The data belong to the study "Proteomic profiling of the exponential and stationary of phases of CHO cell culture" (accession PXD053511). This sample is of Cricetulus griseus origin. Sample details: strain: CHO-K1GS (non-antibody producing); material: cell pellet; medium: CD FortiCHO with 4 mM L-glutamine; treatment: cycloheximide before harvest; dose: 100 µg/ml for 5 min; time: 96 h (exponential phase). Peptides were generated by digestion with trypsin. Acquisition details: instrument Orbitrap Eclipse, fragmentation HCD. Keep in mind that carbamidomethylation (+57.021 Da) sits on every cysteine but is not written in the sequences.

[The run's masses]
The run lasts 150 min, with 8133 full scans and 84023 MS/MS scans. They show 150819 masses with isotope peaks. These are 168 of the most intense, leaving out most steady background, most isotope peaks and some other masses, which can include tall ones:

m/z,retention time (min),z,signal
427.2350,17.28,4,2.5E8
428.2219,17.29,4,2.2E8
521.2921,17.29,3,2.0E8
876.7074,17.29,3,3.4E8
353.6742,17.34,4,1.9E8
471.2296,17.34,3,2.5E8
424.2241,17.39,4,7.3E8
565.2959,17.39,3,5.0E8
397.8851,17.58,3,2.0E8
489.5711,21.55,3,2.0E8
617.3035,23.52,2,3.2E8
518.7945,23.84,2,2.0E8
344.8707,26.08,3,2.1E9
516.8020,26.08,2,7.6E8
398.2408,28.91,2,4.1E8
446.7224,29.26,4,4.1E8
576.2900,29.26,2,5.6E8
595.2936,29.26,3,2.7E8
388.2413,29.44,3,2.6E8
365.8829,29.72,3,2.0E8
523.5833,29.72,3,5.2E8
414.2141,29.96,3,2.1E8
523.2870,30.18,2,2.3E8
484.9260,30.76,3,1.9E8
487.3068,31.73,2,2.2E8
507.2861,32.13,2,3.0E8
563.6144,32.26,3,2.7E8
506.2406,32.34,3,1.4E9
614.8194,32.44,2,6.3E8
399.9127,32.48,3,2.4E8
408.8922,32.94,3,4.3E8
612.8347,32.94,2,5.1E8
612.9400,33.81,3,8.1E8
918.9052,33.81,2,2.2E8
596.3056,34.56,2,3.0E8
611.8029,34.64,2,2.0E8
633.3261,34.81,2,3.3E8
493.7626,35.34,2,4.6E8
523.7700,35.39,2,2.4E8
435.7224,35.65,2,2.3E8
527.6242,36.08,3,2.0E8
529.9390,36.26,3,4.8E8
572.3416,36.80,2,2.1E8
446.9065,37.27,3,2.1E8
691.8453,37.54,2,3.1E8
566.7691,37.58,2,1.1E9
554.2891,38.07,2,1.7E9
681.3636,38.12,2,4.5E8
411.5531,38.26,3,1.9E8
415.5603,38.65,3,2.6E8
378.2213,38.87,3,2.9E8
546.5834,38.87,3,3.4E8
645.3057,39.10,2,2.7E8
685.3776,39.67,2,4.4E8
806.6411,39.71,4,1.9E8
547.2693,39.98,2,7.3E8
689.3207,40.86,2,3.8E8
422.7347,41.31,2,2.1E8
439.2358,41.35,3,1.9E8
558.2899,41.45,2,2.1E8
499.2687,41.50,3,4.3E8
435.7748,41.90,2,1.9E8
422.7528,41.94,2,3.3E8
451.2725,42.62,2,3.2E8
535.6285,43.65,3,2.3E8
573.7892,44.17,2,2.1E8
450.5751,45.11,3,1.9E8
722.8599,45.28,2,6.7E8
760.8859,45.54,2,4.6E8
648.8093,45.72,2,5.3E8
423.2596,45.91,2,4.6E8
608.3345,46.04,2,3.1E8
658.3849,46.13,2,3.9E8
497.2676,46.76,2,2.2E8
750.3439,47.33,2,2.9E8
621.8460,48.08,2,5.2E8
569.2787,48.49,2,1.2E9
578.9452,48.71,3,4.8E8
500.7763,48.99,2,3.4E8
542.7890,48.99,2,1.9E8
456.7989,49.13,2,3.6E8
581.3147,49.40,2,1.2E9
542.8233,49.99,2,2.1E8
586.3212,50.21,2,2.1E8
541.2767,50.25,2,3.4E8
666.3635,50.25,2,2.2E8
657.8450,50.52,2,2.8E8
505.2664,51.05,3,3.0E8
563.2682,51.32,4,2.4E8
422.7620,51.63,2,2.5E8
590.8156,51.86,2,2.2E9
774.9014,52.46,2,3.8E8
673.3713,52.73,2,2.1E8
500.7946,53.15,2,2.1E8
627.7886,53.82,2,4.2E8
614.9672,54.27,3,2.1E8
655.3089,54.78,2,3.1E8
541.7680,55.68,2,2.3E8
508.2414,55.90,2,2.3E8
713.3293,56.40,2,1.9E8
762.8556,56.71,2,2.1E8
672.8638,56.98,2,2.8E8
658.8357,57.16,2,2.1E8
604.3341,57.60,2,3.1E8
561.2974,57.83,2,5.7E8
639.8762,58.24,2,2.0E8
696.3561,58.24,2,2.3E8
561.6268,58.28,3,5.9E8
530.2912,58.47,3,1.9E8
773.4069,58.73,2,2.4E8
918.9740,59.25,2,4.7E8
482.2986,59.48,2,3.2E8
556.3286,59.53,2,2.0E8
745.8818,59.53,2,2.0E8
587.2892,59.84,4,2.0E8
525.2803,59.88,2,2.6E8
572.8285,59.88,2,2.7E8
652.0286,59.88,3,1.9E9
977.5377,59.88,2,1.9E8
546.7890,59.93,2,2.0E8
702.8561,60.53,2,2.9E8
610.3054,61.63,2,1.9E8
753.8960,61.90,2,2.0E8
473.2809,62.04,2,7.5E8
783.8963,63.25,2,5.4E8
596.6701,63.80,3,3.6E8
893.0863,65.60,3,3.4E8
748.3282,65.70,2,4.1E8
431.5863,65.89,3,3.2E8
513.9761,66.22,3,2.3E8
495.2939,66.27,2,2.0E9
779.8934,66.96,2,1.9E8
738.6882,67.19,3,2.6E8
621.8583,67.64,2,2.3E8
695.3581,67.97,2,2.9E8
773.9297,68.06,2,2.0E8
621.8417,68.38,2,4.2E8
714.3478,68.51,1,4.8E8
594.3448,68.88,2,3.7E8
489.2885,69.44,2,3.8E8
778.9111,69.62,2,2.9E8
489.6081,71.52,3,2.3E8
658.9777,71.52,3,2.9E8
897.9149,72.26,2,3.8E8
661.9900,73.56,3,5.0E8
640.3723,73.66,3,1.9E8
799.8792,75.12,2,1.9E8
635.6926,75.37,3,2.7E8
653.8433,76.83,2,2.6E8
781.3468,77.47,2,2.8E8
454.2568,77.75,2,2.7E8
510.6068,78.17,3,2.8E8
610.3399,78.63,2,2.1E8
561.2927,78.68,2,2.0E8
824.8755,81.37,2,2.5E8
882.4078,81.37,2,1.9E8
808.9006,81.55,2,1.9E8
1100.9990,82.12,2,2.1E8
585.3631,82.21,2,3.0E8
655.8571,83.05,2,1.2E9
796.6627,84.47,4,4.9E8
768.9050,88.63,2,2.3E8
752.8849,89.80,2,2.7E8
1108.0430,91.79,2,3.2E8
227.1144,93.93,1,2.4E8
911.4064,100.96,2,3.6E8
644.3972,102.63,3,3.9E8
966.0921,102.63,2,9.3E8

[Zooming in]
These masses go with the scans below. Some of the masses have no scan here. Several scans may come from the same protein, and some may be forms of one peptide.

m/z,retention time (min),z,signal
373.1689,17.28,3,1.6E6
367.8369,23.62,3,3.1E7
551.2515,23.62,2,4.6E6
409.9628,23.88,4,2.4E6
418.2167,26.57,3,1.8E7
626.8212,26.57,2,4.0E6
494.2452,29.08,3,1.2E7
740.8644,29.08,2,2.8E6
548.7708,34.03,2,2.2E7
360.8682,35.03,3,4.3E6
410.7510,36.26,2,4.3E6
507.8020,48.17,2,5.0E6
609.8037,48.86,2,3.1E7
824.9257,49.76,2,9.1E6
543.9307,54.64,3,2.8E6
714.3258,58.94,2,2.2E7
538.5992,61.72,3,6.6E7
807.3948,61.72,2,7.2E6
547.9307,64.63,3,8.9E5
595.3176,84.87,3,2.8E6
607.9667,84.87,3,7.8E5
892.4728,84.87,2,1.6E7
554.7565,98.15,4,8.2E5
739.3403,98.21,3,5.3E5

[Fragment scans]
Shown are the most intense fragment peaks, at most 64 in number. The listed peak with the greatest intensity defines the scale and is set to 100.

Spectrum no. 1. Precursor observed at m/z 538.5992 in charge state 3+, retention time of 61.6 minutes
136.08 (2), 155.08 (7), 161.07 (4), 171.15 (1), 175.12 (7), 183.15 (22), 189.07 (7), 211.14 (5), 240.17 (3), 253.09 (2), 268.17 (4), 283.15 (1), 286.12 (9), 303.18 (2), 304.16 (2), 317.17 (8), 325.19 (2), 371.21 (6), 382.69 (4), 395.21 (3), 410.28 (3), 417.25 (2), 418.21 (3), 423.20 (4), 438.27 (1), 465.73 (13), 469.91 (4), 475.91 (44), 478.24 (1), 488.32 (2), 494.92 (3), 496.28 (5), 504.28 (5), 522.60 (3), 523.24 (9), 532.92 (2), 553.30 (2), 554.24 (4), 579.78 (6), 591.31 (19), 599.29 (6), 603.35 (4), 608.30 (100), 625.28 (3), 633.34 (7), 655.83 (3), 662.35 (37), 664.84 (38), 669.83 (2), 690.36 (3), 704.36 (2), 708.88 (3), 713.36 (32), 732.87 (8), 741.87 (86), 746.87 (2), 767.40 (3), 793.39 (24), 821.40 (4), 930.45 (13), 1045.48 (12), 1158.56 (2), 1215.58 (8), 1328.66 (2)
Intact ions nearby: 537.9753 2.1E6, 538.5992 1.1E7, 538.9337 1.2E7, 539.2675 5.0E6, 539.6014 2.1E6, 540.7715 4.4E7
Annotated peaks: y(1) (175.12), y(2) (304.16), y(3) (417.25), y(4) (504.28), y(5) (591.31), y(6) (662.35), y(7) (793.39), y(8) (930.45), y(8)^2+ (465.73), y(9) (1045.48), y(9)^2+ (523.24), y(10) (1158.56), y(10)^2+ (579.78), y(11) (1215.58), y(11)^2+ (608.30), y(12) (1328.66), y(12)^2+ (664.84), y(13)^2+ (713.36), y(13)^3+ (475.91), y(14)^2+ (741.87), y(14)^3+ (494.92), b(2) (189.07), b(3) (286.12), b(8) (821.40), y(11)-H2O^2+ (599.29), y(12)-H2O^2+ (655.83), y(13)-H2O^2+ (704.36), y(14)-H2O^2+ (732.87), a(2) (161.07), prec-NH3^3+ (532.92), int. GP (155.08), int. PI-CO (183.15), int. PI (211.14), int. DH (253.09), int. GPI (268.17), int. GPIG (325.19), int. GLDH (423.20), int. PIGLD (496.28), int. PIGLDH (633.34)
Peptide: MGPIGLDHMASSIER, 85% / MGPLGLDHMASSIER, 15%
I/L variants: identical fragment masses.
From: Heterogeneous nuclear ribonucleoprotein M (Hnrnpm, A0A9J7JJE4)

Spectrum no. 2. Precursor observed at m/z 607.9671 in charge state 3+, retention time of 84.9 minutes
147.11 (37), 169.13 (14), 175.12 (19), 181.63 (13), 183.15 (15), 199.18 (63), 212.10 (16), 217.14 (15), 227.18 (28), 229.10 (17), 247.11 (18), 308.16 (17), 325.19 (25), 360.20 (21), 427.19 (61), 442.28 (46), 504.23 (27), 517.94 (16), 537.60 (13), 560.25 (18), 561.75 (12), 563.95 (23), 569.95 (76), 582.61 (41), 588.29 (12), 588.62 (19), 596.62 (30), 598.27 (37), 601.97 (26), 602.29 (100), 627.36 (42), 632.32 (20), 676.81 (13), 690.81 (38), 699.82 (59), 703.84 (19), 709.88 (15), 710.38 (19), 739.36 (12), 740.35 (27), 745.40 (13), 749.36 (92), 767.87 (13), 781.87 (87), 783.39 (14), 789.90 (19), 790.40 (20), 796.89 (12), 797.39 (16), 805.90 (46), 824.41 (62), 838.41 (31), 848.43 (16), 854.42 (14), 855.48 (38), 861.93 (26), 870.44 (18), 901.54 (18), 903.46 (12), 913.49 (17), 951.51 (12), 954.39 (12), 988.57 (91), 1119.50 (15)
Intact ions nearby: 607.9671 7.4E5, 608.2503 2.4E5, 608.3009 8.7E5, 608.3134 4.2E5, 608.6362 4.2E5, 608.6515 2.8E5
Annotated peaks: y(1) (175.12), y(4) (442.28), y(6) (627.36), y(9) (870.44), y(11)^2+ (561.75), y(13)^2+ (699.82), y(14)^2+ (749.36), y(15)^2+ (805.90), y(15)^3+ (537.60), y(16)^2+ (854.42), y(16)^3+ (569.95), b(2) (212.10), b(3) (325.19), y(13)-H2O^2+ (690.81), y(14)-H2O^2+ (740.35), y(15)-H2O^2+ (796.89), y(15)-NH3^2+ (797.39), b(3)-NH3 (308.16), prec-H2O^3+ (601.97), prec-NH3^3+ (602.29)
Peptide: NPLVYLDVGADGQPLGR with a calcium ion in place of two protons (+37.947 Da) (unlocalised), 90%
From: Peptidyl-prolyl cis-trans isomerase (Ppif, G3HHA7)

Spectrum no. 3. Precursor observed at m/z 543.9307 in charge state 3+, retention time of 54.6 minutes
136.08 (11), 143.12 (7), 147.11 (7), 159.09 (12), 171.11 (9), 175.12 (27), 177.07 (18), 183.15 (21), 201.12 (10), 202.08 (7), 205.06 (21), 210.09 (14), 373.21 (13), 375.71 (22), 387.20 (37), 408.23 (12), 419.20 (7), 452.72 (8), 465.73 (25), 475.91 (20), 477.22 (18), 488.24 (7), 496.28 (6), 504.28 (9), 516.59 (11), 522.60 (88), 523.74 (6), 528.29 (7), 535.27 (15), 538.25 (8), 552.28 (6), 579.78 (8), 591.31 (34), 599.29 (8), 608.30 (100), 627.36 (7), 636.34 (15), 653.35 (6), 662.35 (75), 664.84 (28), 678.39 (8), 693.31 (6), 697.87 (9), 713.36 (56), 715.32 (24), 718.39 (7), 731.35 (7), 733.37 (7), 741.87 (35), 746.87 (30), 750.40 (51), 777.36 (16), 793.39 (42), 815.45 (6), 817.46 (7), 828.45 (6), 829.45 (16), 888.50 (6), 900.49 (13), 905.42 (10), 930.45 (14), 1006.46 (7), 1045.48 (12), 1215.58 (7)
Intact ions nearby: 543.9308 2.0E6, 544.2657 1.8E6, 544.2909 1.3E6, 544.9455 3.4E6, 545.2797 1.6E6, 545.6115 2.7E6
Against scan 1, this peptide measures about 15.99 Da heavier. Recurring here: that scan's y(9), y(10)^2+, y(11), y(11)^2+, y(12)^2+, y(13)^2+, y(13)^3+ and y(14)^2+. Moved by the same mass: scan 1's b(2) to 205.06.
Annotated peaks: y(1) (175.12), y(4) (504.28), y(5) (591.31), y(6) (662.35), y(7) (793.39), y(8) (930.45), y(8)^2+ (465.73), y(9) (1045.48), y(10)^2+ (579.78), y(11) (1215.58), y(11)^2+ (608.30), y(12)^2+ (664.84), y(13)^2+ (713.36), y(13)^3+ (475.91), y(14)^2+ (741.87), b(2) (205.06), b(8)^2+ (419.20), y(11)-H2O^2+ (599.29), b(7)-CH4SO (636.34), a(2) (177.07), prec-CH4SO^3+ (522.60), prec-NH3^3+ (538.25), int. IG-CO (143.12), int. IG (171.11), int. SI (201.12), int. PIGLD (496.28)
Peptide: M(ox)GPIGLDHMASSIER, 85% / M(ox)GPLGLDHMASSIER, 15%
I/L variants: identical fragment masses.
From: Heterogeneous nuclear ribonucleoprotein M (Hnrnpm, A0A9J7JJE4)

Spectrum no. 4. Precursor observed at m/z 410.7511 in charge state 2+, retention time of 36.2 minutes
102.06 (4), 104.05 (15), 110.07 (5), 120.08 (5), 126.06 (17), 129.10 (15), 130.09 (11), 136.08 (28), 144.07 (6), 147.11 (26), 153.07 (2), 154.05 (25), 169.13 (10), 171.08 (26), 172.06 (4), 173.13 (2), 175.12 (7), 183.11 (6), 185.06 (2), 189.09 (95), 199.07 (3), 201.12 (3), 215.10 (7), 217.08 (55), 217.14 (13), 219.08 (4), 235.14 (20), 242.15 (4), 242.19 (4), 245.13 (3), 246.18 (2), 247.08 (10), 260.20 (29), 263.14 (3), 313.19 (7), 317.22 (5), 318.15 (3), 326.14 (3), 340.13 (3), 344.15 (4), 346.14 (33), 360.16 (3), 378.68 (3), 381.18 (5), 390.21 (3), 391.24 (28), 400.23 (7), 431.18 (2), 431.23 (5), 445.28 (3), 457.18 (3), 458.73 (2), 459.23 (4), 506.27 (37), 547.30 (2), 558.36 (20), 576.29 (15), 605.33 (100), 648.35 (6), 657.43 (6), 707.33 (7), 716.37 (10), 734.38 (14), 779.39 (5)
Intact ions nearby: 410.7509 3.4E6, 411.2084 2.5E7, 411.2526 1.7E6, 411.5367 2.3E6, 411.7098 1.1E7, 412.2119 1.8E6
Annotated peaks: y(1) (147.11), y(2) (246.18), y(3) (317.22), y(4) (445.28), y(5) (558.36), y(6) (657.43), b(2) (263.14), y(1)-H2O (129.10), y(1)-NH3 (130.09), b(2)-H2O (245.13), a(2) (235.14), immonium Y (136.08)
Peptide: YVLQAVK, 99%
From: Mitochondrial import inner membrane translocase subunit TIM14 (Dnajc19, A0A8C2QBT9)
Further peaks fit a co-eluting peptide: SEVDMLK (2+), giving b(2) (217.08), y(2) (260.20), y(3) (391.24), b(4) (431.18), y(4) (506.27), y(5) (605.33), y(6) (734.38)

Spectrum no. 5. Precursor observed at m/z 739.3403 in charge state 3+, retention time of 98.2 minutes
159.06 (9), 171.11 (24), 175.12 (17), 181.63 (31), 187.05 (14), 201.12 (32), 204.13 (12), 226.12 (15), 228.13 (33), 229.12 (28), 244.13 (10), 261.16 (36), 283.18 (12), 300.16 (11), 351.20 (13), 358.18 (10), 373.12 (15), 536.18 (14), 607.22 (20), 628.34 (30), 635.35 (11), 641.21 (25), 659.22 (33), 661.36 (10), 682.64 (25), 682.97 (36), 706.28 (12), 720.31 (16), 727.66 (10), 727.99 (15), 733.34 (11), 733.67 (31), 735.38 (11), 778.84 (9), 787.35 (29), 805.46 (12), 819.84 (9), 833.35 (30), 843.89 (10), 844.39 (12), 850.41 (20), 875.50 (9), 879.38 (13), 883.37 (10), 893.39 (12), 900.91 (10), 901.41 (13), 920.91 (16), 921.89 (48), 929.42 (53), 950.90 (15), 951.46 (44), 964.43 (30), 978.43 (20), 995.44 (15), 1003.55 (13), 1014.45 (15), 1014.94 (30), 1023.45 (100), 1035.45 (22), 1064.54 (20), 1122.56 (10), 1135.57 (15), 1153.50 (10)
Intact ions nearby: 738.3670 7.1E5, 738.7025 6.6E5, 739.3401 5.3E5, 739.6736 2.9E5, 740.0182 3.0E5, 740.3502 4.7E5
Annotated peaks: y(2) (261.16), y(6) (635.35), y(8) (805.46), y(16)^2+ (787.35), y(17)^2+ (843.89), y(18)^2+ (900.91), y(19)^2+ (929.42), y(21)^2+ (1023.45), y(21)^3+ (682.64), b(2) (171.11), b(3) (228.13), y(2)-NH3 (244.13), y(16)-NH3^2+ (778.84), y(19)-NH3^2+ (920.91), y(21)-H2O^2+ (1014.45), y(21)-NH3^2+ (1014.94), prec-H2O^3+ (733.34), prec-NH3^3+ (733.67), int. GPA (226.12), y(21)^3+ iso1 (682.97), y(17)^2+ iso1 (844.39), y(18)^2+ iso1 (901.41)
Peptide: GIGMGNLGPAGMGMEGIGFGINK, carrying a calcium ion in place of two protons (+37.947 Da) at an undetermined site, 40% / none of these, 60%
From: Heterogeneous nuclear ribonucleoprotein M (Hnrnpm, A0A9J7JJE4), if the peptide is right

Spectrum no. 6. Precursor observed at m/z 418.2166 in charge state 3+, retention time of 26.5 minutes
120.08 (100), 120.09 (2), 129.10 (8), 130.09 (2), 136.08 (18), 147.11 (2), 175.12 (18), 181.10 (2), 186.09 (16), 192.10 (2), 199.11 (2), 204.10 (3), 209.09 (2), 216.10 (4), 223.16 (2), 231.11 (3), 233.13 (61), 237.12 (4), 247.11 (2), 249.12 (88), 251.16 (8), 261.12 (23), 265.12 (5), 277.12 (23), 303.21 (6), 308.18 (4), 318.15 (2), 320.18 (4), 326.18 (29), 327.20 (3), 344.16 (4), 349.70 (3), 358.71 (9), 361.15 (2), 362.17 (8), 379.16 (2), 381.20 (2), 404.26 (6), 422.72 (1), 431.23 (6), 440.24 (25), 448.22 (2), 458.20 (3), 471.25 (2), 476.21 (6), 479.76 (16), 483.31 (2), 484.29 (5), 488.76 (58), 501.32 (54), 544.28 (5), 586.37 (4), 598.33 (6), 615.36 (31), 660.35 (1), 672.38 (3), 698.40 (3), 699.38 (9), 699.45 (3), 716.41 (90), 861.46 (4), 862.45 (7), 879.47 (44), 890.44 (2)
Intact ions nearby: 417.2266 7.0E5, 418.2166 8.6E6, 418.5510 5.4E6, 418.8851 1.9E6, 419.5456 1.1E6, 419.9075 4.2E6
Annotated peaks: y(1) (175.12), y(2) (303.21), y(3) (404.26), y(4) (501.32), y(4)^2+ (251.16), y(5) (615.36), y(5)^2+ (308.18), y(6) (716.41), y(6)^2+ (358.71), y(7) (879.47), y(7)^2+ (440.24), y(8)^2+ (488.76), y(8)^3+ (326.18), b(2) (277.12), y(4)-H2O (483.31), y(4)-NH3 (484.29), y(5)-NH3 (598.33), y(6)-H2O (698.40), y(6)-NH3 (699.38), y(6)-H2O^2+ (349.70), y(7)-H2O (861.46), y(7)-NH3 (862.45), y(7)-H2O^2+ (431.23), y(8)-H2O^2+ (479.76), y(9)-H2O^2+ (544.28), a(2) (249.12), int. PT-H2O (181.10), int. PT (199.11), int. TN (216.10), int. PY-CO (233.13), int. YT-CO (237.12), int. YT-H2O (247.11), int. PY (261.12), int. YT (265.12), int. PTK (327.20), int. PYT-H2O (344.16), int. YTN-H2O (361.15), int. PYT (362.17), int. YTN (379.16), int. PYTN (476.21), immonium F (120.08), immonium Y (136.08)
Peptide: FEPYTNPTKR, 99%
From: Heterogeneous nuclear ribonucleoprotein M (Hnrnpm, A0A9J7JJE4)

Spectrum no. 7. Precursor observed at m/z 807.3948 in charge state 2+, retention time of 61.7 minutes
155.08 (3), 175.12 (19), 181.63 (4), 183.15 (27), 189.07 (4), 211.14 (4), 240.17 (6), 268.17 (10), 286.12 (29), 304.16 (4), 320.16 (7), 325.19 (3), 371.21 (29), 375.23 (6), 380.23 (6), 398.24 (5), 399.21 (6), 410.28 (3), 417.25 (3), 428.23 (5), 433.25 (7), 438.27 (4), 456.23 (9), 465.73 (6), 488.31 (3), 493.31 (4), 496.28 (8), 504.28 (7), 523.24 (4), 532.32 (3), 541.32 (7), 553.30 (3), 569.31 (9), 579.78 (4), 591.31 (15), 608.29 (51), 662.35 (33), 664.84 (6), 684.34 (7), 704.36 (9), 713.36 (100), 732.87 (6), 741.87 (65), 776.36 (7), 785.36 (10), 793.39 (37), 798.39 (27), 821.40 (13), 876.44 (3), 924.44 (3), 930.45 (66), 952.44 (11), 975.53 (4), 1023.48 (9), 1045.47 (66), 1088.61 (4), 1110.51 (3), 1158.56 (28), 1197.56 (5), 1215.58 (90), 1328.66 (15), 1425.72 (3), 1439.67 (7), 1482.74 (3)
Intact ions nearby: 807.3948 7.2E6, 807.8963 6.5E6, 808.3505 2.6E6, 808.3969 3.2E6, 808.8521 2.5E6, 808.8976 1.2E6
Same neutral mass as scan 1, in a different charge state and at about the same time. Recurring here: scan 1's y(10), y(10)^2+, y(11), y(11)^2+, y(12), y(12)^2+, y(13)^2+ and y(14)^2+.
Annotated peaks: y(1) (175.12), y(2) (304.16), y(3) (417.25), y(4) (504.28), y(5) (591.31), y(6) (662.35), y(7) (793.39), y(8) (930.45), y(8)^2+ (465.73), y(9) (1045.47), y(9)^2+ (523.24), y(10) (1158.56), y(10)^2+ (579.78), y(11) (1215.58), y(11)^2+ (608.29), y(12) (1328.66), y(12)^2+ (664.84), y(13) (1425.72), y(13)^2+ (713.36), y(14) (1482.74), y(14)^2+ (741.87), b(2) (189.07), b(3) (286.12), b(4) (399.21), b(5) (456.23), b(6) (569.31), b(7) (684.34), b(8) (821.40), b(9) (952.44), b(10) (1023.48), b(11) (1110.51), b(14) (1439.67), y(7)-NH3 (776.36), y(13)-H2O^2+ (704.36), y(14)-H2O^2+ (732.87), a(4) (371.21), a(5) (428.23), a(6) (541.32), a(9) (924.44), prec-H2O^2+ (798.39), int. GP (155.08), int. PI-CO (183.15), int. PI (211.14), int. GPI (268.17), int. GPIG (325.19), int. PIGLD (496.28)
Peptide: MGPIGLDHMASSIER, 85% / MGPLGLDHMASSIER, 15%
I/L variants: identical fragment masses.
From: Heterogeneous nuclear ribonucleoprotein M (Hnrnpm, A0A9J7JJE4)

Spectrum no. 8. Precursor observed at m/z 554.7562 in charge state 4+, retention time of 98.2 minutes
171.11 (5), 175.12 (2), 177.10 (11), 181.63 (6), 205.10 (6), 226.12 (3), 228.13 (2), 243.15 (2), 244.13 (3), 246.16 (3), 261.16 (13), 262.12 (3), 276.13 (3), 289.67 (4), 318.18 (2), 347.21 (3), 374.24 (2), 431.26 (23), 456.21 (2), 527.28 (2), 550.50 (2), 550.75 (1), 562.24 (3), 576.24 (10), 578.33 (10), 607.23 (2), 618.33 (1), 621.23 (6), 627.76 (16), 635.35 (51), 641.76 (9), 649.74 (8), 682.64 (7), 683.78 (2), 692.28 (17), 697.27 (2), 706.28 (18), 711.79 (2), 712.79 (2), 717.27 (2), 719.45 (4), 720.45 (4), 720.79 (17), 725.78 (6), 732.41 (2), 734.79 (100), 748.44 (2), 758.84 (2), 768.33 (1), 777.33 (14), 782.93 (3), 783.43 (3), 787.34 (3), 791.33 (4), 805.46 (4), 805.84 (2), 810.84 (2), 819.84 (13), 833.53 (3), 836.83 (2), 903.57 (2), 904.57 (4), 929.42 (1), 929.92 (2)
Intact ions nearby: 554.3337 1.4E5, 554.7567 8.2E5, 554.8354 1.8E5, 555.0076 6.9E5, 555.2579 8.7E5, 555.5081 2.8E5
Annotated peaks: y(2) (261.16), y(3) (374.24), y(4) (431.26), y(5) (578.33), y(5)^2+ (289.67), y(6) (635.35), y(6)^2+ (318.18), y(7) (748.44), y(8) (805.46), y(15)^2+ (758.84), y(16)^2+ (787.34), y(19)^2+ (929.42), b(2) (171.11), b(3) (228.13), y(2)-H2O (243.15), y(2)-NH3 (244.13), y(6)-NH3 (618.33), prec-NH3^4+ (550.50), int. GPA (226.12), int. GFG (262.12), prec-NH3^4+ iso1 (550.75), y(19)^2+ iso1 (929.92)
Peptide: GIGMGNLGPAGMGMEGIGFGINK with a calcium ion in place of two protons (+37.947 Da) (unlocalised), 90%
From: Heterogeneous nuclear ribonucleoprotein M (Hnrnpm, A0A9J7JJE4)

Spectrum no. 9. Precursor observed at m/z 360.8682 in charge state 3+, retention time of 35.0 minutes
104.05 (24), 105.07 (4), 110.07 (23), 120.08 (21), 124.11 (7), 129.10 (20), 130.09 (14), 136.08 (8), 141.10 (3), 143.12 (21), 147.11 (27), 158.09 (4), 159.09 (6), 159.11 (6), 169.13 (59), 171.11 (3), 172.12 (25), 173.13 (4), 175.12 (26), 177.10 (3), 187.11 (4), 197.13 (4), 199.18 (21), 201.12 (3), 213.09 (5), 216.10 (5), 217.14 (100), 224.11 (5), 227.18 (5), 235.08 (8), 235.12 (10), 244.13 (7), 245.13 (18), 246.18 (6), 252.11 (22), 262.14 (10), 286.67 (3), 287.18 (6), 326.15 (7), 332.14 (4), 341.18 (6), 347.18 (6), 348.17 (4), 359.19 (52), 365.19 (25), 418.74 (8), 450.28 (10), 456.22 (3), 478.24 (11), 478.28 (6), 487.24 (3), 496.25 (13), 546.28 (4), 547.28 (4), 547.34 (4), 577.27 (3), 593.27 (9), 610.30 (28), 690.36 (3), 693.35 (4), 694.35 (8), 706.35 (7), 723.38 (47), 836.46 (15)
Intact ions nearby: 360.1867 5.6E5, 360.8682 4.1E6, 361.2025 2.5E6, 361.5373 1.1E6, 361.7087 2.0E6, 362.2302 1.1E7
Annotated peaks: y(1) (147.11), y(2) (262.14), y(3) (359.19), y(4) (496.25), y(5) (610.30), y(6) (723.38), y(7) (836.46), y(7)^2+ (418.74), b(2) (245.13), y(1)-H2O (129.10), y(1)-NH3 (130.09), y(3)-H2O (341.18), y(4)-H2O (478.24), y(5)-NH3 (593.27), y(6)-NH3 (706.35), a(2) (217.14), int. LL-CO (199.18), int. PD (213.09), int. NH-CO (224.11), int. LL (227.18), int. HP (235.12), int. NH (252.11), int. LNH (365.19), int. LLNH (478.28), immonium M (104.05), immonium H (110.07)
Peptide: IMLLNHPDK, 95%
From: Mitochondrial import inner membrane translocase subunit TIM14 (Dnajc19, A0A8C2QBT9)

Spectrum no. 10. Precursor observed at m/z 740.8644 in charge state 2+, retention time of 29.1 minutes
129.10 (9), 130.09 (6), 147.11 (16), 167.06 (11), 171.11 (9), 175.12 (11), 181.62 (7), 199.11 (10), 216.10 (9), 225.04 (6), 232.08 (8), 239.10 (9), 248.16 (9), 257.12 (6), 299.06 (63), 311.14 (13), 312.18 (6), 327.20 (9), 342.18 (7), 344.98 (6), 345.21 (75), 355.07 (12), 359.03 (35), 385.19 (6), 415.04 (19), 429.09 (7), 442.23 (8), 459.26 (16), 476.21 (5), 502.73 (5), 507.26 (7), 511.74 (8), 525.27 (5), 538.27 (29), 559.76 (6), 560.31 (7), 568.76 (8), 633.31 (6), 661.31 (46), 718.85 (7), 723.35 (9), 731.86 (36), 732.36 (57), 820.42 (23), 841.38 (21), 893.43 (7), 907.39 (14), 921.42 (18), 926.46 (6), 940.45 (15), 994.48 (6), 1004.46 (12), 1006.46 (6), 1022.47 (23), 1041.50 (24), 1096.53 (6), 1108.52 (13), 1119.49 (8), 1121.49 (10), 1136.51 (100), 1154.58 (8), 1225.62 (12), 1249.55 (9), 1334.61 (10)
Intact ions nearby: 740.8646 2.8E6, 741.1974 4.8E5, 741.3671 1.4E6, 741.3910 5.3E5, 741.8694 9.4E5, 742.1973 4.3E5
Annotated peaks: y(1) (147.11), y(2) (248.16), y(3) (345.21), y(4) (459.26), y(5) (560.31), y(7) (820.42), y(9) (1096.53), b(4) (385.19), b(6) (661.31), b(8) (921.42), b(9) (1022.47), b(9)^2+ (511.74), b(10) (1136.51), b(10)^2+ (568.76), b(12) (1334.61), y(1)-H2O (129.10), y(1)-NH3 (130.09), y(3)-H2O (327.20), y(4)-NH3 (442.23), b(9)-H2O (1004.46), b(9)-H2O^2+ (502.73), b(10)-NH3 (1119.49), b(10)-H2O^2+ (559.76), a(6) (633.31), a(8) (893.43), a(9) (994.48), a(10) (1108.52), prec-H2O^2+ (731.86), int. PT-CO (171.11), int. PT (199.11), int. TN (216.10), int. PYTN (476.21), prec-H2O^2+ iso1 (732.36)
Peptide: GGNRFEPYTNPTK, 99%
From: Heterogeneous nuclear ribonucleoprotein M (Hnrnpm, A0A9J7JJE4)
Further peaks fit a co-eluting peptide: ACQDVDECQLSR (2+), giving y(1) (175.12), b(2) (232.08), y(7) (907.39), y(8) (1006.46), y(9) (1121.49), y(10) (1249.55)

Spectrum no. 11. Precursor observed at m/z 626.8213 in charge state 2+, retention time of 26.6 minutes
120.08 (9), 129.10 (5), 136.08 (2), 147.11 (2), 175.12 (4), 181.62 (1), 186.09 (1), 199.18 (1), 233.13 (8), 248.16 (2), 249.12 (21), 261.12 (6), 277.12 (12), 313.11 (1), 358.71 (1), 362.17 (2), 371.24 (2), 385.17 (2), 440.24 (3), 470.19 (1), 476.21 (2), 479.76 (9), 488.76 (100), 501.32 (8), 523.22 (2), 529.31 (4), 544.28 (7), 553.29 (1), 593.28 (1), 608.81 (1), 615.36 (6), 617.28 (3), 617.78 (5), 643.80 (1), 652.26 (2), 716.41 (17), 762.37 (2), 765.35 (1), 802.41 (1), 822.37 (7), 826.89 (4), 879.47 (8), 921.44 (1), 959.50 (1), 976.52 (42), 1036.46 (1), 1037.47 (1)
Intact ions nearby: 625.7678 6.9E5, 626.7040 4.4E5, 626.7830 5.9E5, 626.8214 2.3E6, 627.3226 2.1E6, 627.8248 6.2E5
Same neutral mass as scan 6, in a different charge state and at about the same time. Recurring here: that scan's y(1), y(4), y(5), y(6), y(6)^2+, y(7), y(7)^2+ and y(8)^2+.
Annotated peaks: y(1) (175.12), y(4) (501.32), y(5) (615.36), y(6) (716.41), y(6)^2+ (358.71), y(7) (879.47), y(7)^2+ (440.24), y(8) (976.52), y(8)^2+ (488.76), y(9)^2+ (553.29), b(2) (277.12), y(8)-NH3 (959.50), y(8)-H2O^2+ (479.76), y(9)-H2O^2+ (544.28), a(2) (249.12), int. PY-CO (233.13), int. PY (261.12), int. PYT (362.17), int. PYTN (476.21), immonium F (120.08), immonium Y (136.08)
Peptide: FEPYTNPTKR, 99%
From: Heterogeneous nuclear ribonucleoprotein M (Hnrnpm, A0A9J7JJE4)

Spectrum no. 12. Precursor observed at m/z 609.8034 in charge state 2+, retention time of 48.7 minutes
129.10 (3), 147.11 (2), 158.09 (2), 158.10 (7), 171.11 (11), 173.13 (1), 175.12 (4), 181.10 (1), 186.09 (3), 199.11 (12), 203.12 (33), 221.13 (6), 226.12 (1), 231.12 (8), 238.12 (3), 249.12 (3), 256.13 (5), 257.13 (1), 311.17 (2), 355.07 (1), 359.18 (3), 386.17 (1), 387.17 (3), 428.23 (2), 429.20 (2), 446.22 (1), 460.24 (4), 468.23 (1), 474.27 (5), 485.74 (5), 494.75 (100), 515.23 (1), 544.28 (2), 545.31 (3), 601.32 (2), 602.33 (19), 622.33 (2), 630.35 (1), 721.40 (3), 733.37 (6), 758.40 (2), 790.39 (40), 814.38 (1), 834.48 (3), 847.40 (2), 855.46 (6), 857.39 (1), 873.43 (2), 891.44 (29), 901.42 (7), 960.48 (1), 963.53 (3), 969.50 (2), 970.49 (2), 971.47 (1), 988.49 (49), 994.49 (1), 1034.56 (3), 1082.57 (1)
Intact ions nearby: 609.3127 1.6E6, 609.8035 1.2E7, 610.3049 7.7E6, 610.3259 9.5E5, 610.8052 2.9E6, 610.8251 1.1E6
Annotated peaks: y(1) (175.12), y(4) (474.27), y(5) (545.31), y(6) (602.33), y(7) (733.37), y(8) (790.39), y(9) (891.44), y(9)^2+ (446.22), y(10) (988.49), y(10)^2+ (494.75), y(11)^2+ (544.28), b(2) (231.12), y(1)-NH3 (158.09), y(9)-H2O (873.43), y(10)-H2O (970.49), y(10)-H2O^2+ (485.74), b(5)-H2O (468.23), a(2) (203.12), int. GL (171.11), int. PT-H2O (181.10), int. GAG (186.09), int. PT (199.11), int. PTG-H2O (238.12), int. PTG (256.13), int. PTGM (387.17), int. PTGMGA (515.23)
Peptide: MVPTGMGAGLER, 99%
From: Heterogeneous nuclear ribonucleoprotein M (Hnrnpm, A0A9J7JJE4)

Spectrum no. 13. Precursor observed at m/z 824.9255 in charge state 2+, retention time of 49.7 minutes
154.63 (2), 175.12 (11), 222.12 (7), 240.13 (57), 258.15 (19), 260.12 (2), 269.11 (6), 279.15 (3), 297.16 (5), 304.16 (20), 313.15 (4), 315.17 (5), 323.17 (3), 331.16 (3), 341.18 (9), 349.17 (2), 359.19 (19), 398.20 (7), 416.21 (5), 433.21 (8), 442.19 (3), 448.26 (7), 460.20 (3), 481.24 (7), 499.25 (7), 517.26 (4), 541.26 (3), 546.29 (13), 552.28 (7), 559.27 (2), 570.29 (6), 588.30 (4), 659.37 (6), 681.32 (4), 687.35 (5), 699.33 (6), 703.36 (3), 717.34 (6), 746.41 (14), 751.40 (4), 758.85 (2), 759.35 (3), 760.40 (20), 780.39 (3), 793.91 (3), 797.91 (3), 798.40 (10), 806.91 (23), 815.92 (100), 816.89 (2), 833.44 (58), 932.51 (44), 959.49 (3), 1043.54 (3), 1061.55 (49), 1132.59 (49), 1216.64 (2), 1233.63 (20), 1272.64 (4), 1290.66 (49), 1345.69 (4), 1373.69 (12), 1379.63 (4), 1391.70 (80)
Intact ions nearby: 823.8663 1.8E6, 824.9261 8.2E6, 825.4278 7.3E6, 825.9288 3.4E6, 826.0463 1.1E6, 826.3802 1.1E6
Annotated peaks: none
Peptide: no reliable match

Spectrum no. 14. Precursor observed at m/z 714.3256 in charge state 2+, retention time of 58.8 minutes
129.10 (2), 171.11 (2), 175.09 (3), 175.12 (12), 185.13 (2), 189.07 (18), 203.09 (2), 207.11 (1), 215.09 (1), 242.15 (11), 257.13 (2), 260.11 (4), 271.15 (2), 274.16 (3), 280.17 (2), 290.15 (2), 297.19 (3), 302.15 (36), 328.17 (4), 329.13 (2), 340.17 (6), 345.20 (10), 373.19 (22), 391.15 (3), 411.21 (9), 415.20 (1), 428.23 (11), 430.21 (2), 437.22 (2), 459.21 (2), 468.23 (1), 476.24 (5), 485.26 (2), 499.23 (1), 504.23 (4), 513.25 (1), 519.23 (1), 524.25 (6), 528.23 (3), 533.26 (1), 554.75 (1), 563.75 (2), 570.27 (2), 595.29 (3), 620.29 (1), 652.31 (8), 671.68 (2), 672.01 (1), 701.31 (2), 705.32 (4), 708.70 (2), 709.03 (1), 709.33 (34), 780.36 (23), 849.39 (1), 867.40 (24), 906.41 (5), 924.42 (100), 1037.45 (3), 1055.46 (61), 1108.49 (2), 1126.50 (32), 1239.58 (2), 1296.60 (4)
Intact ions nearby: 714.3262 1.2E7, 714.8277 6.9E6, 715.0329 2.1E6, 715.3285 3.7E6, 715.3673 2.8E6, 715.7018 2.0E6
Annotated peaks: y(1) (175.12), y(2) (290.15), y(3) (437.22), y(4) (524.25), y(5) (595.29), y(6) (652.31), y(7) (709.33), y(8) (780.36), y(9) (867.40), y(10) (924.42), y(11) (1055.46), y(11)^2+ (528.23), y(12) (1126.50), y(12)^2+ (563.75), y(13) (1239.58), y(13)^2+ (620.29), y(14) (1296.60), b(2) (189.07), b(3) (302.15), b(4) (373.19), b(5) (504.23), y(9)-H2O (849.39), y(10)-H2O (906.41), y(11)-H2O (1037.45), y(11)-H2O^2+ (519.23), y(12)-H2O (1108.49), y(12)-H2O^2+ (554.75), b(8)-H2O (701.31), a(3) (274.16), a(4) (345.20), a(5) (476.24), prec-H2O^2+ (705.32), int. GL (171.11), int. AM-CO (175.09), int. LA (185.13), int. AM (203.09), int. GLA (242.15), int. AMG (260.11)
Peptide: MGLAMGSAGGASFDR, 99%
From: Heterogeneous nuclear ribonucleoprotein M (Hnrnpm, A0A9J7JJE4)

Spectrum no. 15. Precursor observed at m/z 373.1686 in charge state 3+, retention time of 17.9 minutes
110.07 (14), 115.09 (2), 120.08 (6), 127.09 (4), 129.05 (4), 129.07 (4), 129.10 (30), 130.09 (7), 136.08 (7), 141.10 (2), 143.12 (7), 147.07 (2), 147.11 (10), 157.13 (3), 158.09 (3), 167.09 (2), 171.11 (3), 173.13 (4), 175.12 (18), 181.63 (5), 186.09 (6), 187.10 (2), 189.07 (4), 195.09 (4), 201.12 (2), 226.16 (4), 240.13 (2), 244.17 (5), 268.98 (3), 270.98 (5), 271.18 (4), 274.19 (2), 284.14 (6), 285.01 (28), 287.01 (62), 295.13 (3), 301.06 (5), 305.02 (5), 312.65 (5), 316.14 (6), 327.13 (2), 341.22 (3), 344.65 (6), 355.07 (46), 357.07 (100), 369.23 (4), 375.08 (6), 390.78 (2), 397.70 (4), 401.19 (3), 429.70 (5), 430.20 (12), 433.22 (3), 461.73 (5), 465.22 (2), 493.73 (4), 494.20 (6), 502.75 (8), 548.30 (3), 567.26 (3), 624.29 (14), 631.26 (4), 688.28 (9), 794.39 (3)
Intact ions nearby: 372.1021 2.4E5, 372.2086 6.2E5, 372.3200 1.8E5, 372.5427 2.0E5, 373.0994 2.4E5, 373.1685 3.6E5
Annotated peaks: y(1) (175.12), y(4) (494.20), y(5) (631.26), y(5)^2+ (316.14), y(6) (688.28), y(6)^2+ (344.65), y(7)^2+ (401.19), y(8)^2+ (429.70), y(9)^2+ (465.22), y(10)^2+ (493.73), b(2) (189.07), b(7)^2+ (312.65), y(1)-NH3 (158.09), y(4)-CH4SO (430.20), y(5)-CH4SO (567.26), y(5)-CH4SO^2+ (284.14), y(6)-CH4SO (624.29), y(8)-CH4SO (794.39), y(8)-CH4SO^2+ (397.70), y(9)-CH4SO^2+ (433.22), y(10)-CH4SO^2+ (461.73), int. GAG (186.09), immonium H (110.07)
Peptide: MGAGLGHGM(ox)DR, 99%
From: Heterogeneous nuclear ribonucleoprotein M (Hnrnpm, A0A9J7JJE4)

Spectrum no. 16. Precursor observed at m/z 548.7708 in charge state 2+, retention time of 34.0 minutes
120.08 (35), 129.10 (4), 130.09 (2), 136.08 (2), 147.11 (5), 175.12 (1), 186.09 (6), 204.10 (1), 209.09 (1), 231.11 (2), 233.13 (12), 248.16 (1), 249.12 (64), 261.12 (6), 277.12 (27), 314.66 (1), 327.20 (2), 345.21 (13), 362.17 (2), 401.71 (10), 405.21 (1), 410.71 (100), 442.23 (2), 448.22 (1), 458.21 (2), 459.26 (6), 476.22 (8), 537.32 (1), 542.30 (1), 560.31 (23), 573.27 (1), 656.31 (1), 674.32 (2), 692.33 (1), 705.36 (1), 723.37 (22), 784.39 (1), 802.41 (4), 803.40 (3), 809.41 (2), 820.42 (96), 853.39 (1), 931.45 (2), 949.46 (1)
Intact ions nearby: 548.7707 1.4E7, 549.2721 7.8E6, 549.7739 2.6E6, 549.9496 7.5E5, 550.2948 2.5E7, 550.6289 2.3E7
Against scan 6, this peptide measures about 156.10 Da lighter. Recurring here: that scan's b(2). Moved by the same mass: that scan's y(2) to 147.11 (y(1) here), y(3) to 248.16 (y(2) here), y(4) to 345.21 (y(3) here), y(5) to 459.26 (y(4) here), y(6) to 560.31 (y(5) here).
Annotated peaks: y(1) (147.11), y(2) (248.16), y(3) (345.21), y(4) (459.26), y(5) (560.31), y(6) (723.37), y(7) (820.42), y(7)^2+ (410.71), y(8) (949.46), b(2) (277.12), y(1)-H2O (129.10), y(1)-NH3 (130.09), y(3)-H2O (327.20), y(4)-NH3 (442.23), y(5)-H2O (542.30), y(6)-H2O (705.36), y(7)-H2O (802.41), y(7)-NH3 (803.40), y(7)-H2O^2+ (401.71), y(8)-H2O (931.45), a(2) (249.12), int. PY-CO (233.13), int. PY (261.12), int. PYT (362.17), int. PYTN (476.22), int. PYTNP (573.27), int. PYTNPT (674.32), immonium F (120.08), immonium Y (136.08)
Peptide: FEPYTNPTK, 99%
From: Heterogeneous nuclear ribonucleoprotein M (Hnrnpm, A0A9J7JJE4)

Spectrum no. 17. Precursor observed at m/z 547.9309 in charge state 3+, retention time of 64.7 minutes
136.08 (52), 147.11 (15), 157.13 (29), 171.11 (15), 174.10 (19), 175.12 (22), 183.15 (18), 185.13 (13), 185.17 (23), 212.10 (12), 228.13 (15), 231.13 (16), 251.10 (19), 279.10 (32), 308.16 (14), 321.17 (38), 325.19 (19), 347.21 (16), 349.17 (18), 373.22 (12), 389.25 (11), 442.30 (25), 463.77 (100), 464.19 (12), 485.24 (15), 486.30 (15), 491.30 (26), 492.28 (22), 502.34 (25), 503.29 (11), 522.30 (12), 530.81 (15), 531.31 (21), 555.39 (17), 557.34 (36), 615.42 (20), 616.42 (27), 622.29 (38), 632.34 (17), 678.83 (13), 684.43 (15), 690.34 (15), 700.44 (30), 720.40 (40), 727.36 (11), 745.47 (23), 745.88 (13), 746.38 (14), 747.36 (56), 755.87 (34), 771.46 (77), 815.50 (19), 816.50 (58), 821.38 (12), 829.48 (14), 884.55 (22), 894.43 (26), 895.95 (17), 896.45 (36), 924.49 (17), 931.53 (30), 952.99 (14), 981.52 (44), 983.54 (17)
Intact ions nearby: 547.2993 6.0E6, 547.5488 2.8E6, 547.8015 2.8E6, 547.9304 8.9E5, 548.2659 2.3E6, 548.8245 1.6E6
Annotated peaks: y(1) (175.12), y(6) (690.34), y(11)^2+ (622.29), y(12)^2+ (678.83), y(13)^2+ (727.36), y(13)^3+ (485.24), y(14)^2+ (755.87), y(14)-NH3^2+ (747.36)
Peptide: MGPIGLDHMAS(fo)SIER, 20% / MGPIGLDHMASS(fo)IER, 20% / none of these, 60%
Localization is not certain.
From: Heterogeneous nuclear ribonucleoprotein M (Hnrnpm, A0A9J7JJE4), if the peptide is right

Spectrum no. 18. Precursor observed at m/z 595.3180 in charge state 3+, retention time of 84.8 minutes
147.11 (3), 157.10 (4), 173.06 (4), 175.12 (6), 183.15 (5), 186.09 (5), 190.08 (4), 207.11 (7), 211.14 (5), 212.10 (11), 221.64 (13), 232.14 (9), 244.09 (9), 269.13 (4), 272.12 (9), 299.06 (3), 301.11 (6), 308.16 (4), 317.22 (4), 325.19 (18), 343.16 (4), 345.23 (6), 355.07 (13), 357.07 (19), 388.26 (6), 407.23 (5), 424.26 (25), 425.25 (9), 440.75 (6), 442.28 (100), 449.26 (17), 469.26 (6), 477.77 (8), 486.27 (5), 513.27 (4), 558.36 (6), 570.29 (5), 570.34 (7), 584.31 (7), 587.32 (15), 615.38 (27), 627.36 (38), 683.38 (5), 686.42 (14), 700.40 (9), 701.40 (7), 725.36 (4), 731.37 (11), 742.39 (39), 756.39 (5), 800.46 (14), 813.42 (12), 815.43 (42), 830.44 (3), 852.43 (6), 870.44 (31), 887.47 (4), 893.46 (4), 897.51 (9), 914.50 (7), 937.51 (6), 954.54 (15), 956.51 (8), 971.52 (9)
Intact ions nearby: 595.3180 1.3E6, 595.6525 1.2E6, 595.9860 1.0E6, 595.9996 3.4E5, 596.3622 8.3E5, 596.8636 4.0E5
Compared with scan 2, the neutral mass is about 37.95 Da lighter. The peaks in common include that scan's b(2), b(3), y(1), y(4), y(6) and y(9).
Annotated peaks: y(1) (175.12), y(2) (232.14), y(3) (345.23), y(4) (442.28), y(4)^2+ (221.64), y(5) (570.34), y(6) (627.36), y(7) (742.39), y(8) (813.42), y(9) (870.44), b(2) (212.10), b(3) (325.19), b(4) (424.26), b(5) (587.32), b(6) (700.40), b(7) (815.43), b(8) (914.50), b(9) (971.52), y(4)-NH3 (425.25), y(7)-NH3 (725.36), y(9)-H2O (852.43), b(3)-NH3 (308.16), b(4)-NH3 (407.23), b(5)-NH3 (570.29), b(6)-NH3 (683.38), int. DG (173.06), int. PL-CO (183.15), int. GQ (186.09), int. PL (211.14), int. GAD (244.09), int. DGQ (301.11), int. DVGA (343.16)
Peptide: NPLVYLDVGADGQPLGR, 99%
From: Peptidyl-prolyl cis-trans isomerase (Ppif, G3HHA7)
Further peaks fit a co-eluting peptide: VGDLQAFVGPNAGGIAGLK (3+), giving y(1) (147.11), b(2) (157.10), b(3) (272.12), y(3) (317.22), y(4) (388.26), b(5) (513.27), y(6) (558.36), b(6) (584.31), y(7) (615.38), y(8) (686.42), b(7) (731.37), y(9) (800.46), b(8) (830.44), b(9) (887.47), y(10) (897.51), y(11) (954.54)

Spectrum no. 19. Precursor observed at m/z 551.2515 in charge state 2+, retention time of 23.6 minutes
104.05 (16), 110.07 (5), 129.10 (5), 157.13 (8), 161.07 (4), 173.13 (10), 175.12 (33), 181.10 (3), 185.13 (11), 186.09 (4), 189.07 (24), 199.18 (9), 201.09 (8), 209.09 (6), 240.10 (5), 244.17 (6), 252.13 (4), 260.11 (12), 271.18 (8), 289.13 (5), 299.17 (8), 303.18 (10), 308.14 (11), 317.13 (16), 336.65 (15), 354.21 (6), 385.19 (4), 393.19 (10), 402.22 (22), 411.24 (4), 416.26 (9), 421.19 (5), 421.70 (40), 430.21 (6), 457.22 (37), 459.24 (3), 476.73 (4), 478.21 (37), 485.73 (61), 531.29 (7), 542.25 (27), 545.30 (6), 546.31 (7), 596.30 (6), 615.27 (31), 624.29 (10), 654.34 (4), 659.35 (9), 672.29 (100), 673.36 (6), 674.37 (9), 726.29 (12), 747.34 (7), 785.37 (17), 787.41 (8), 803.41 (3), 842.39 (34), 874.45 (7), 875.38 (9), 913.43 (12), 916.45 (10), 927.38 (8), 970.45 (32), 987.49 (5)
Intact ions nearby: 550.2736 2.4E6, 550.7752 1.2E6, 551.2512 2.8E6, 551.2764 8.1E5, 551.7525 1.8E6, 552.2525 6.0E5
Relative to scan 15, the neutral mass is about 16.00 Da lighter. Recurring here: scan 15's b(2) and y(1). Moved by the same mass, divided by the ion's charge: scan 15's y(4) to 478.21, y(5) to 615.27, y(5)^2+ to 308.14, y(6) to 672.29, y(6)^2+ to 336.65.
Annotated peaks: y(1) (175.12), y(3) (421.19), y(4) (478.21), y(5) (615.27), y(5)^2+ (308.14), y(6) (672.29), y(6)^2+ (336.65), y(7) (785.37), y(7)^2+ (393.19), y(8) (842.39), y(8)^2+ (421.70), y(9) (913.43), y(9)^2+ (457.22), y(10) (970.45), y(10)^2+ (485.73), b(2) (189.07), b(3) (260.11), b(4) (317.13), b(5) (430.21), b(7) (624.29), b(10) (927.38), y(10)-H2O^2+ (476.73), a(2) (161.07), a(4) (289.13), a(5) (402.22), a(7) (596.30), prec-H2O^2+ (542.25), int. GAG (186.09), int. GAGL (299.17), immonium M (104.05), immonium H (110.07)
Peptide: MGAGLGHGMDR, 99%
From: Heterogeneous nuclear ribonucleoprotein M (Hnrnpm, A0A9J7JJE4)
Further peaks fit a co-eluting peptide: LAEQQDLQR (2+), giving b(2) (185.13), y(2) (303.18), y(3) (416.26), y(4) (531.29), y(5) (659.35), y(6) (787.41), y(7) (916.45), y(8) (987.49)

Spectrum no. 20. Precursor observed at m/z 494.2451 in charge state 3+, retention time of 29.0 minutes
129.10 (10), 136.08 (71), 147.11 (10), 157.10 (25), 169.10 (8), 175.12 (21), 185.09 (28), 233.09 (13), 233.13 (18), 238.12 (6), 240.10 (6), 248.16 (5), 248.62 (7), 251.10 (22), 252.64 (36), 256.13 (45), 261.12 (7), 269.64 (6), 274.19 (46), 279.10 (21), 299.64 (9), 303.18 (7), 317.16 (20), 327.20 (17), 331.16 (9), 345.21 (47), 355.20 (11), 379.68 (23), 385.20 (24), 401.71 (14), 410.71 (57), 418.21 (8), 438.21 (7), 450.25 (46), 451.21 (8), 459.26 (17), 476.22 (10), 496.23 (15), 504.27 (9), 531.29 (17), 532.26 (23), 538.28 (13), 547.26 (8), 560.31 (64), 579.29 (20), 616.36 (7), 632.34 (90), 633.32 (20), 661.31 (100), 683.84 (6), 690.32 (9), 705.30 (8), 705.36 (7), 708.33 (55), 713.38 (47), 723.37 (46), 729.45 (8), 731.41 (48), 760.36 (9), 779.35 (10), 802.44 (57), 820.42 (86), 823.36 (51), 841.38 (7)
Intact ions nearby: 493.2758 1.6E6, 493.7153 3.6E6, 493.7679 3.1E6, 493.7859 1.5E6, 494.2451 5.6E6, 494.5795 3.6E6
Same neutral mass as scan 10, at another charge and at about the same time. Recurring here: scan 10's b(4), b(6), y(1), y(2), y(3), y(4), y(5) and y(7).
Annotated peaks: y(1) (147.11), y(2) (248.16), y(3) (345.21), y(4) (459.26), y(5) (560.31), y(6) (723.37), y(7) (820.42), y(7)^2+ (410.71), y(11)^2+ (683.84), b(4) (385.20), b(5) (532.26), b(6) (661.31), b(6)^2+ (331.16), b(7)^2+ (379.68), y(1)-H2O (129.10), y(3)-H2O (327.20), y(6)-H2O (705.36), y(7)-H2O^2+ (401.71), a(5) (504.27), a(6) (633.32), int. PYTN (476.22), int. NRFE (547.26), immonium Y (136.08)
Peptide: GGNRFEPYTNPTK, 99%
From: Heterogeneous nuclear ribonucleoprotein M (Hnrnpm, A0A9J7JJE4)
Further peaks fit a co-eluting peptide: SPAVTLNER (2+), giving y(1) (175.12), b(2) (185.09), b(3) (256.13), b(4) (355.20), y(3) (418.21), y(4) (531.29), y(5) (632.34), y(6) (731.41), y(7) (802.44)

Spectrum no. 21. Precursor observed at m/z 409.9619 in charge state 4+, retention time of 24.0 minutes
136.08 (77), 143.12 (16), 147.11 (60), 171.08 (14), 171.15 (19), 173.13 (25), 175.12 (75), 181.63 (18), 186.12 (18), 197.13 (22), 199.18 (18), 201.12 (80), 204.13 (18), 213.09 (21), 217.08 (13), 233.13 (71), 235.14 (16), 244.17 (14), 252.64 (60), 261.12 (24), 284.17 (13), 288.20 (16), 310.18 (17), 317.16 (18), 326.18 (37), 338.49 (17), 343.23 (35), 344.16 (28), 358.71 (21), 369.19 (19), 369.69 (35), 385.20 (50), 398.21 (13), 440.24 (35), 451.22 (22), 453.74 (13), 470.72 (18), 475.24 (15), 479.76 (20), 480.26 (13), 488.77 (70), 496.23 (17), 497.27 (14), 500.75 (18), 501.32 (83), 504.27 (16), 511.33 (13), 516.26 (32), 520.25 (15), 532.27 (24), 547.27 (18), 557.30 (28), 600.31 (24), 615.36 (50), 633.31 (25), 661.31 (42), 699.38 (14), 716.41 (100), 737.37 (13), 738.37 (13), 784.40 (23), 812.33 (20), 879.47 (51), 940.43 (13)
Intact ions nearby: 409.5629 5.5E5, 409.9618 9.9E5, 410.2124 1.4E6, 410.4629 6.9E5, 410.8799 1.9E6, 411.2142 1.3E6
Compared with scan 10, the neutral mass is about 156.10 Da heavier. Recurring here: that scan's b(4) and b(6). Shifted by that mass: that scan's y(3) to 501.32 (y(4) here), y(4) to 615.36 (y(5) here), y(5) to 716.41 (y(6) here).
Annotated peaks: y(1) (175.12), y(4) (501.32), y(5) (615.36), y(6) (716.41), y(6)^2+ (358.71), y(7) (879.47), y(7)^2+ (440.24), y(8)^2+ (488.77), y(8)^3+ (326.18), b(4) (385.20), b(5) (532.27), b(6) (661.31), y(6)-NH3 (699.38), y(8)-H2O^2+ (479.76), y(8)-NH3^2+ (480.26), a(5) (504.27), a(6) (633.31), int. PY-CO (233.13), int. PY (261.12), int. GNRF (475.24), int. NRFE (547.27), immonium Y (136.08)
Peptide: GGNRFEPYTNPTKR, 99%
From: Heterogeneous nuclear ribonucleoprotein M (Hnrnpm, A0A9J7JJE4)
Further peaks fit a co-eluting peptide: GKPDVVVKEDEEYK (4+), giving y(1) (147.11), b(2) (186.12), y(2) (310.18), b(4) (398.21), b(5) (497.27), y(6) (812.33), y(7) (940.43)

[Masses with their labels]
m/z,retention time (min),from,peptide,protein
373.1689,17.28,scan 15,MGAGLGHGM(ox)DR,Hnrnpm
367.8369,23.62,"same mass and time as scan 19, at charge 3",MGAGLGHGMDR,Hnrnpm
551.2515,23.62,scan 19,MGAGLGHGMDR,Hnrnpm
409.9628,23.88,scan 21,GGNRFEPYTNPTKR,Hnrnpm
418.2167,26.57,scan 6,FEPYTNPTKR,Hnrnpm
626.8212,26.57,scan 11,FEPYTNPTKR,Hnrnpm
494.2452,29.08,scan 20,GGNRFEPYTNPTK,Hnrnpm
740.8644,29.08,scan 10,GGNRFEPYTNPTK,Hnrnpm
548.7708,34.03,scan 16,FEPYTNPTK,Hnrnpm
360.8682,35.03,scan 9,IMLLNHPDK,Dnajc19
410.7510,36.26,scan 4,YVLQAVK,Dnajc19
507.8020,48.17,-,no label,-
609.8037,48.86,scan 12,MVPTGMGAGLER,Hnrnpm
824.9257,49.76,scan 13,no label,-
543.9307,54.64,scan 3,M(ox)GPIGLDHMASSIER,Hnrnpm
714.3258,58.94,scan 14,MGLAMGSAGGASFDR,Hnrnpm
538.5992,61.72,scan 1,MGPIGLDHMASSIER,Hnrnpm
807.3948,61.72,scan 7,MGPIGLDHMASSIER,Hnrnpm
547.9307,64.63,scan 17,MGPIGLDHMAS(fo)SIER (only a guess),"Hnrnpm, if the peptide is right"
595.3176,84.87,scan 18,NPLVYLDVGADGQPLGR,Ppif
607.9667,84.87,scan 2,NPLVYLDVGADGQPLGR with a calcium ion in place of two protons (+37.947 Da); the site is not settled,Ppif
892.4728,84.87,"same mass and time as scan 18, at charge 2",NPLVYLDVGADGQPLGR,Ppif
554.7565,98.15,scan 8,GIGMGNLGPAGMGMEGIGFGINK with a calcium ion in place of two protons (+37.947 Da) (unlocalised),Hnrnpm
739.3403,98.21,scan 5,GIGMGNLGPAGMGMEGIGFGINK with a calcium ion in place of two protons (+37.947 Da); the site is not settled (only a guess),"Hnrnpm, if the peptide is right"

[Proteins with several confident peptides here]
- Scans 1, 3, 6, 7, 8, 10, 11, 12, 14, 15, 16, 19, 20 and 21: 9 peptides of Heterogeneous nuclear ribonucleoprotein M (Hnrnpm, A0A9J7JJE4). These scans cover residues 57-70, 323-345, 419-429, 457-471, 532-543 and 607-621 of its 730 residues. Scans 5 and 17 may belong here too.
- Scans 4 and 9: 2 peptides of Mitochondrial import inner membrane translocase subunit TIM14 (Dnajc19, A0A8C2QBT9). These scans cover residues 21-27 and 85-93 of its 116 residues.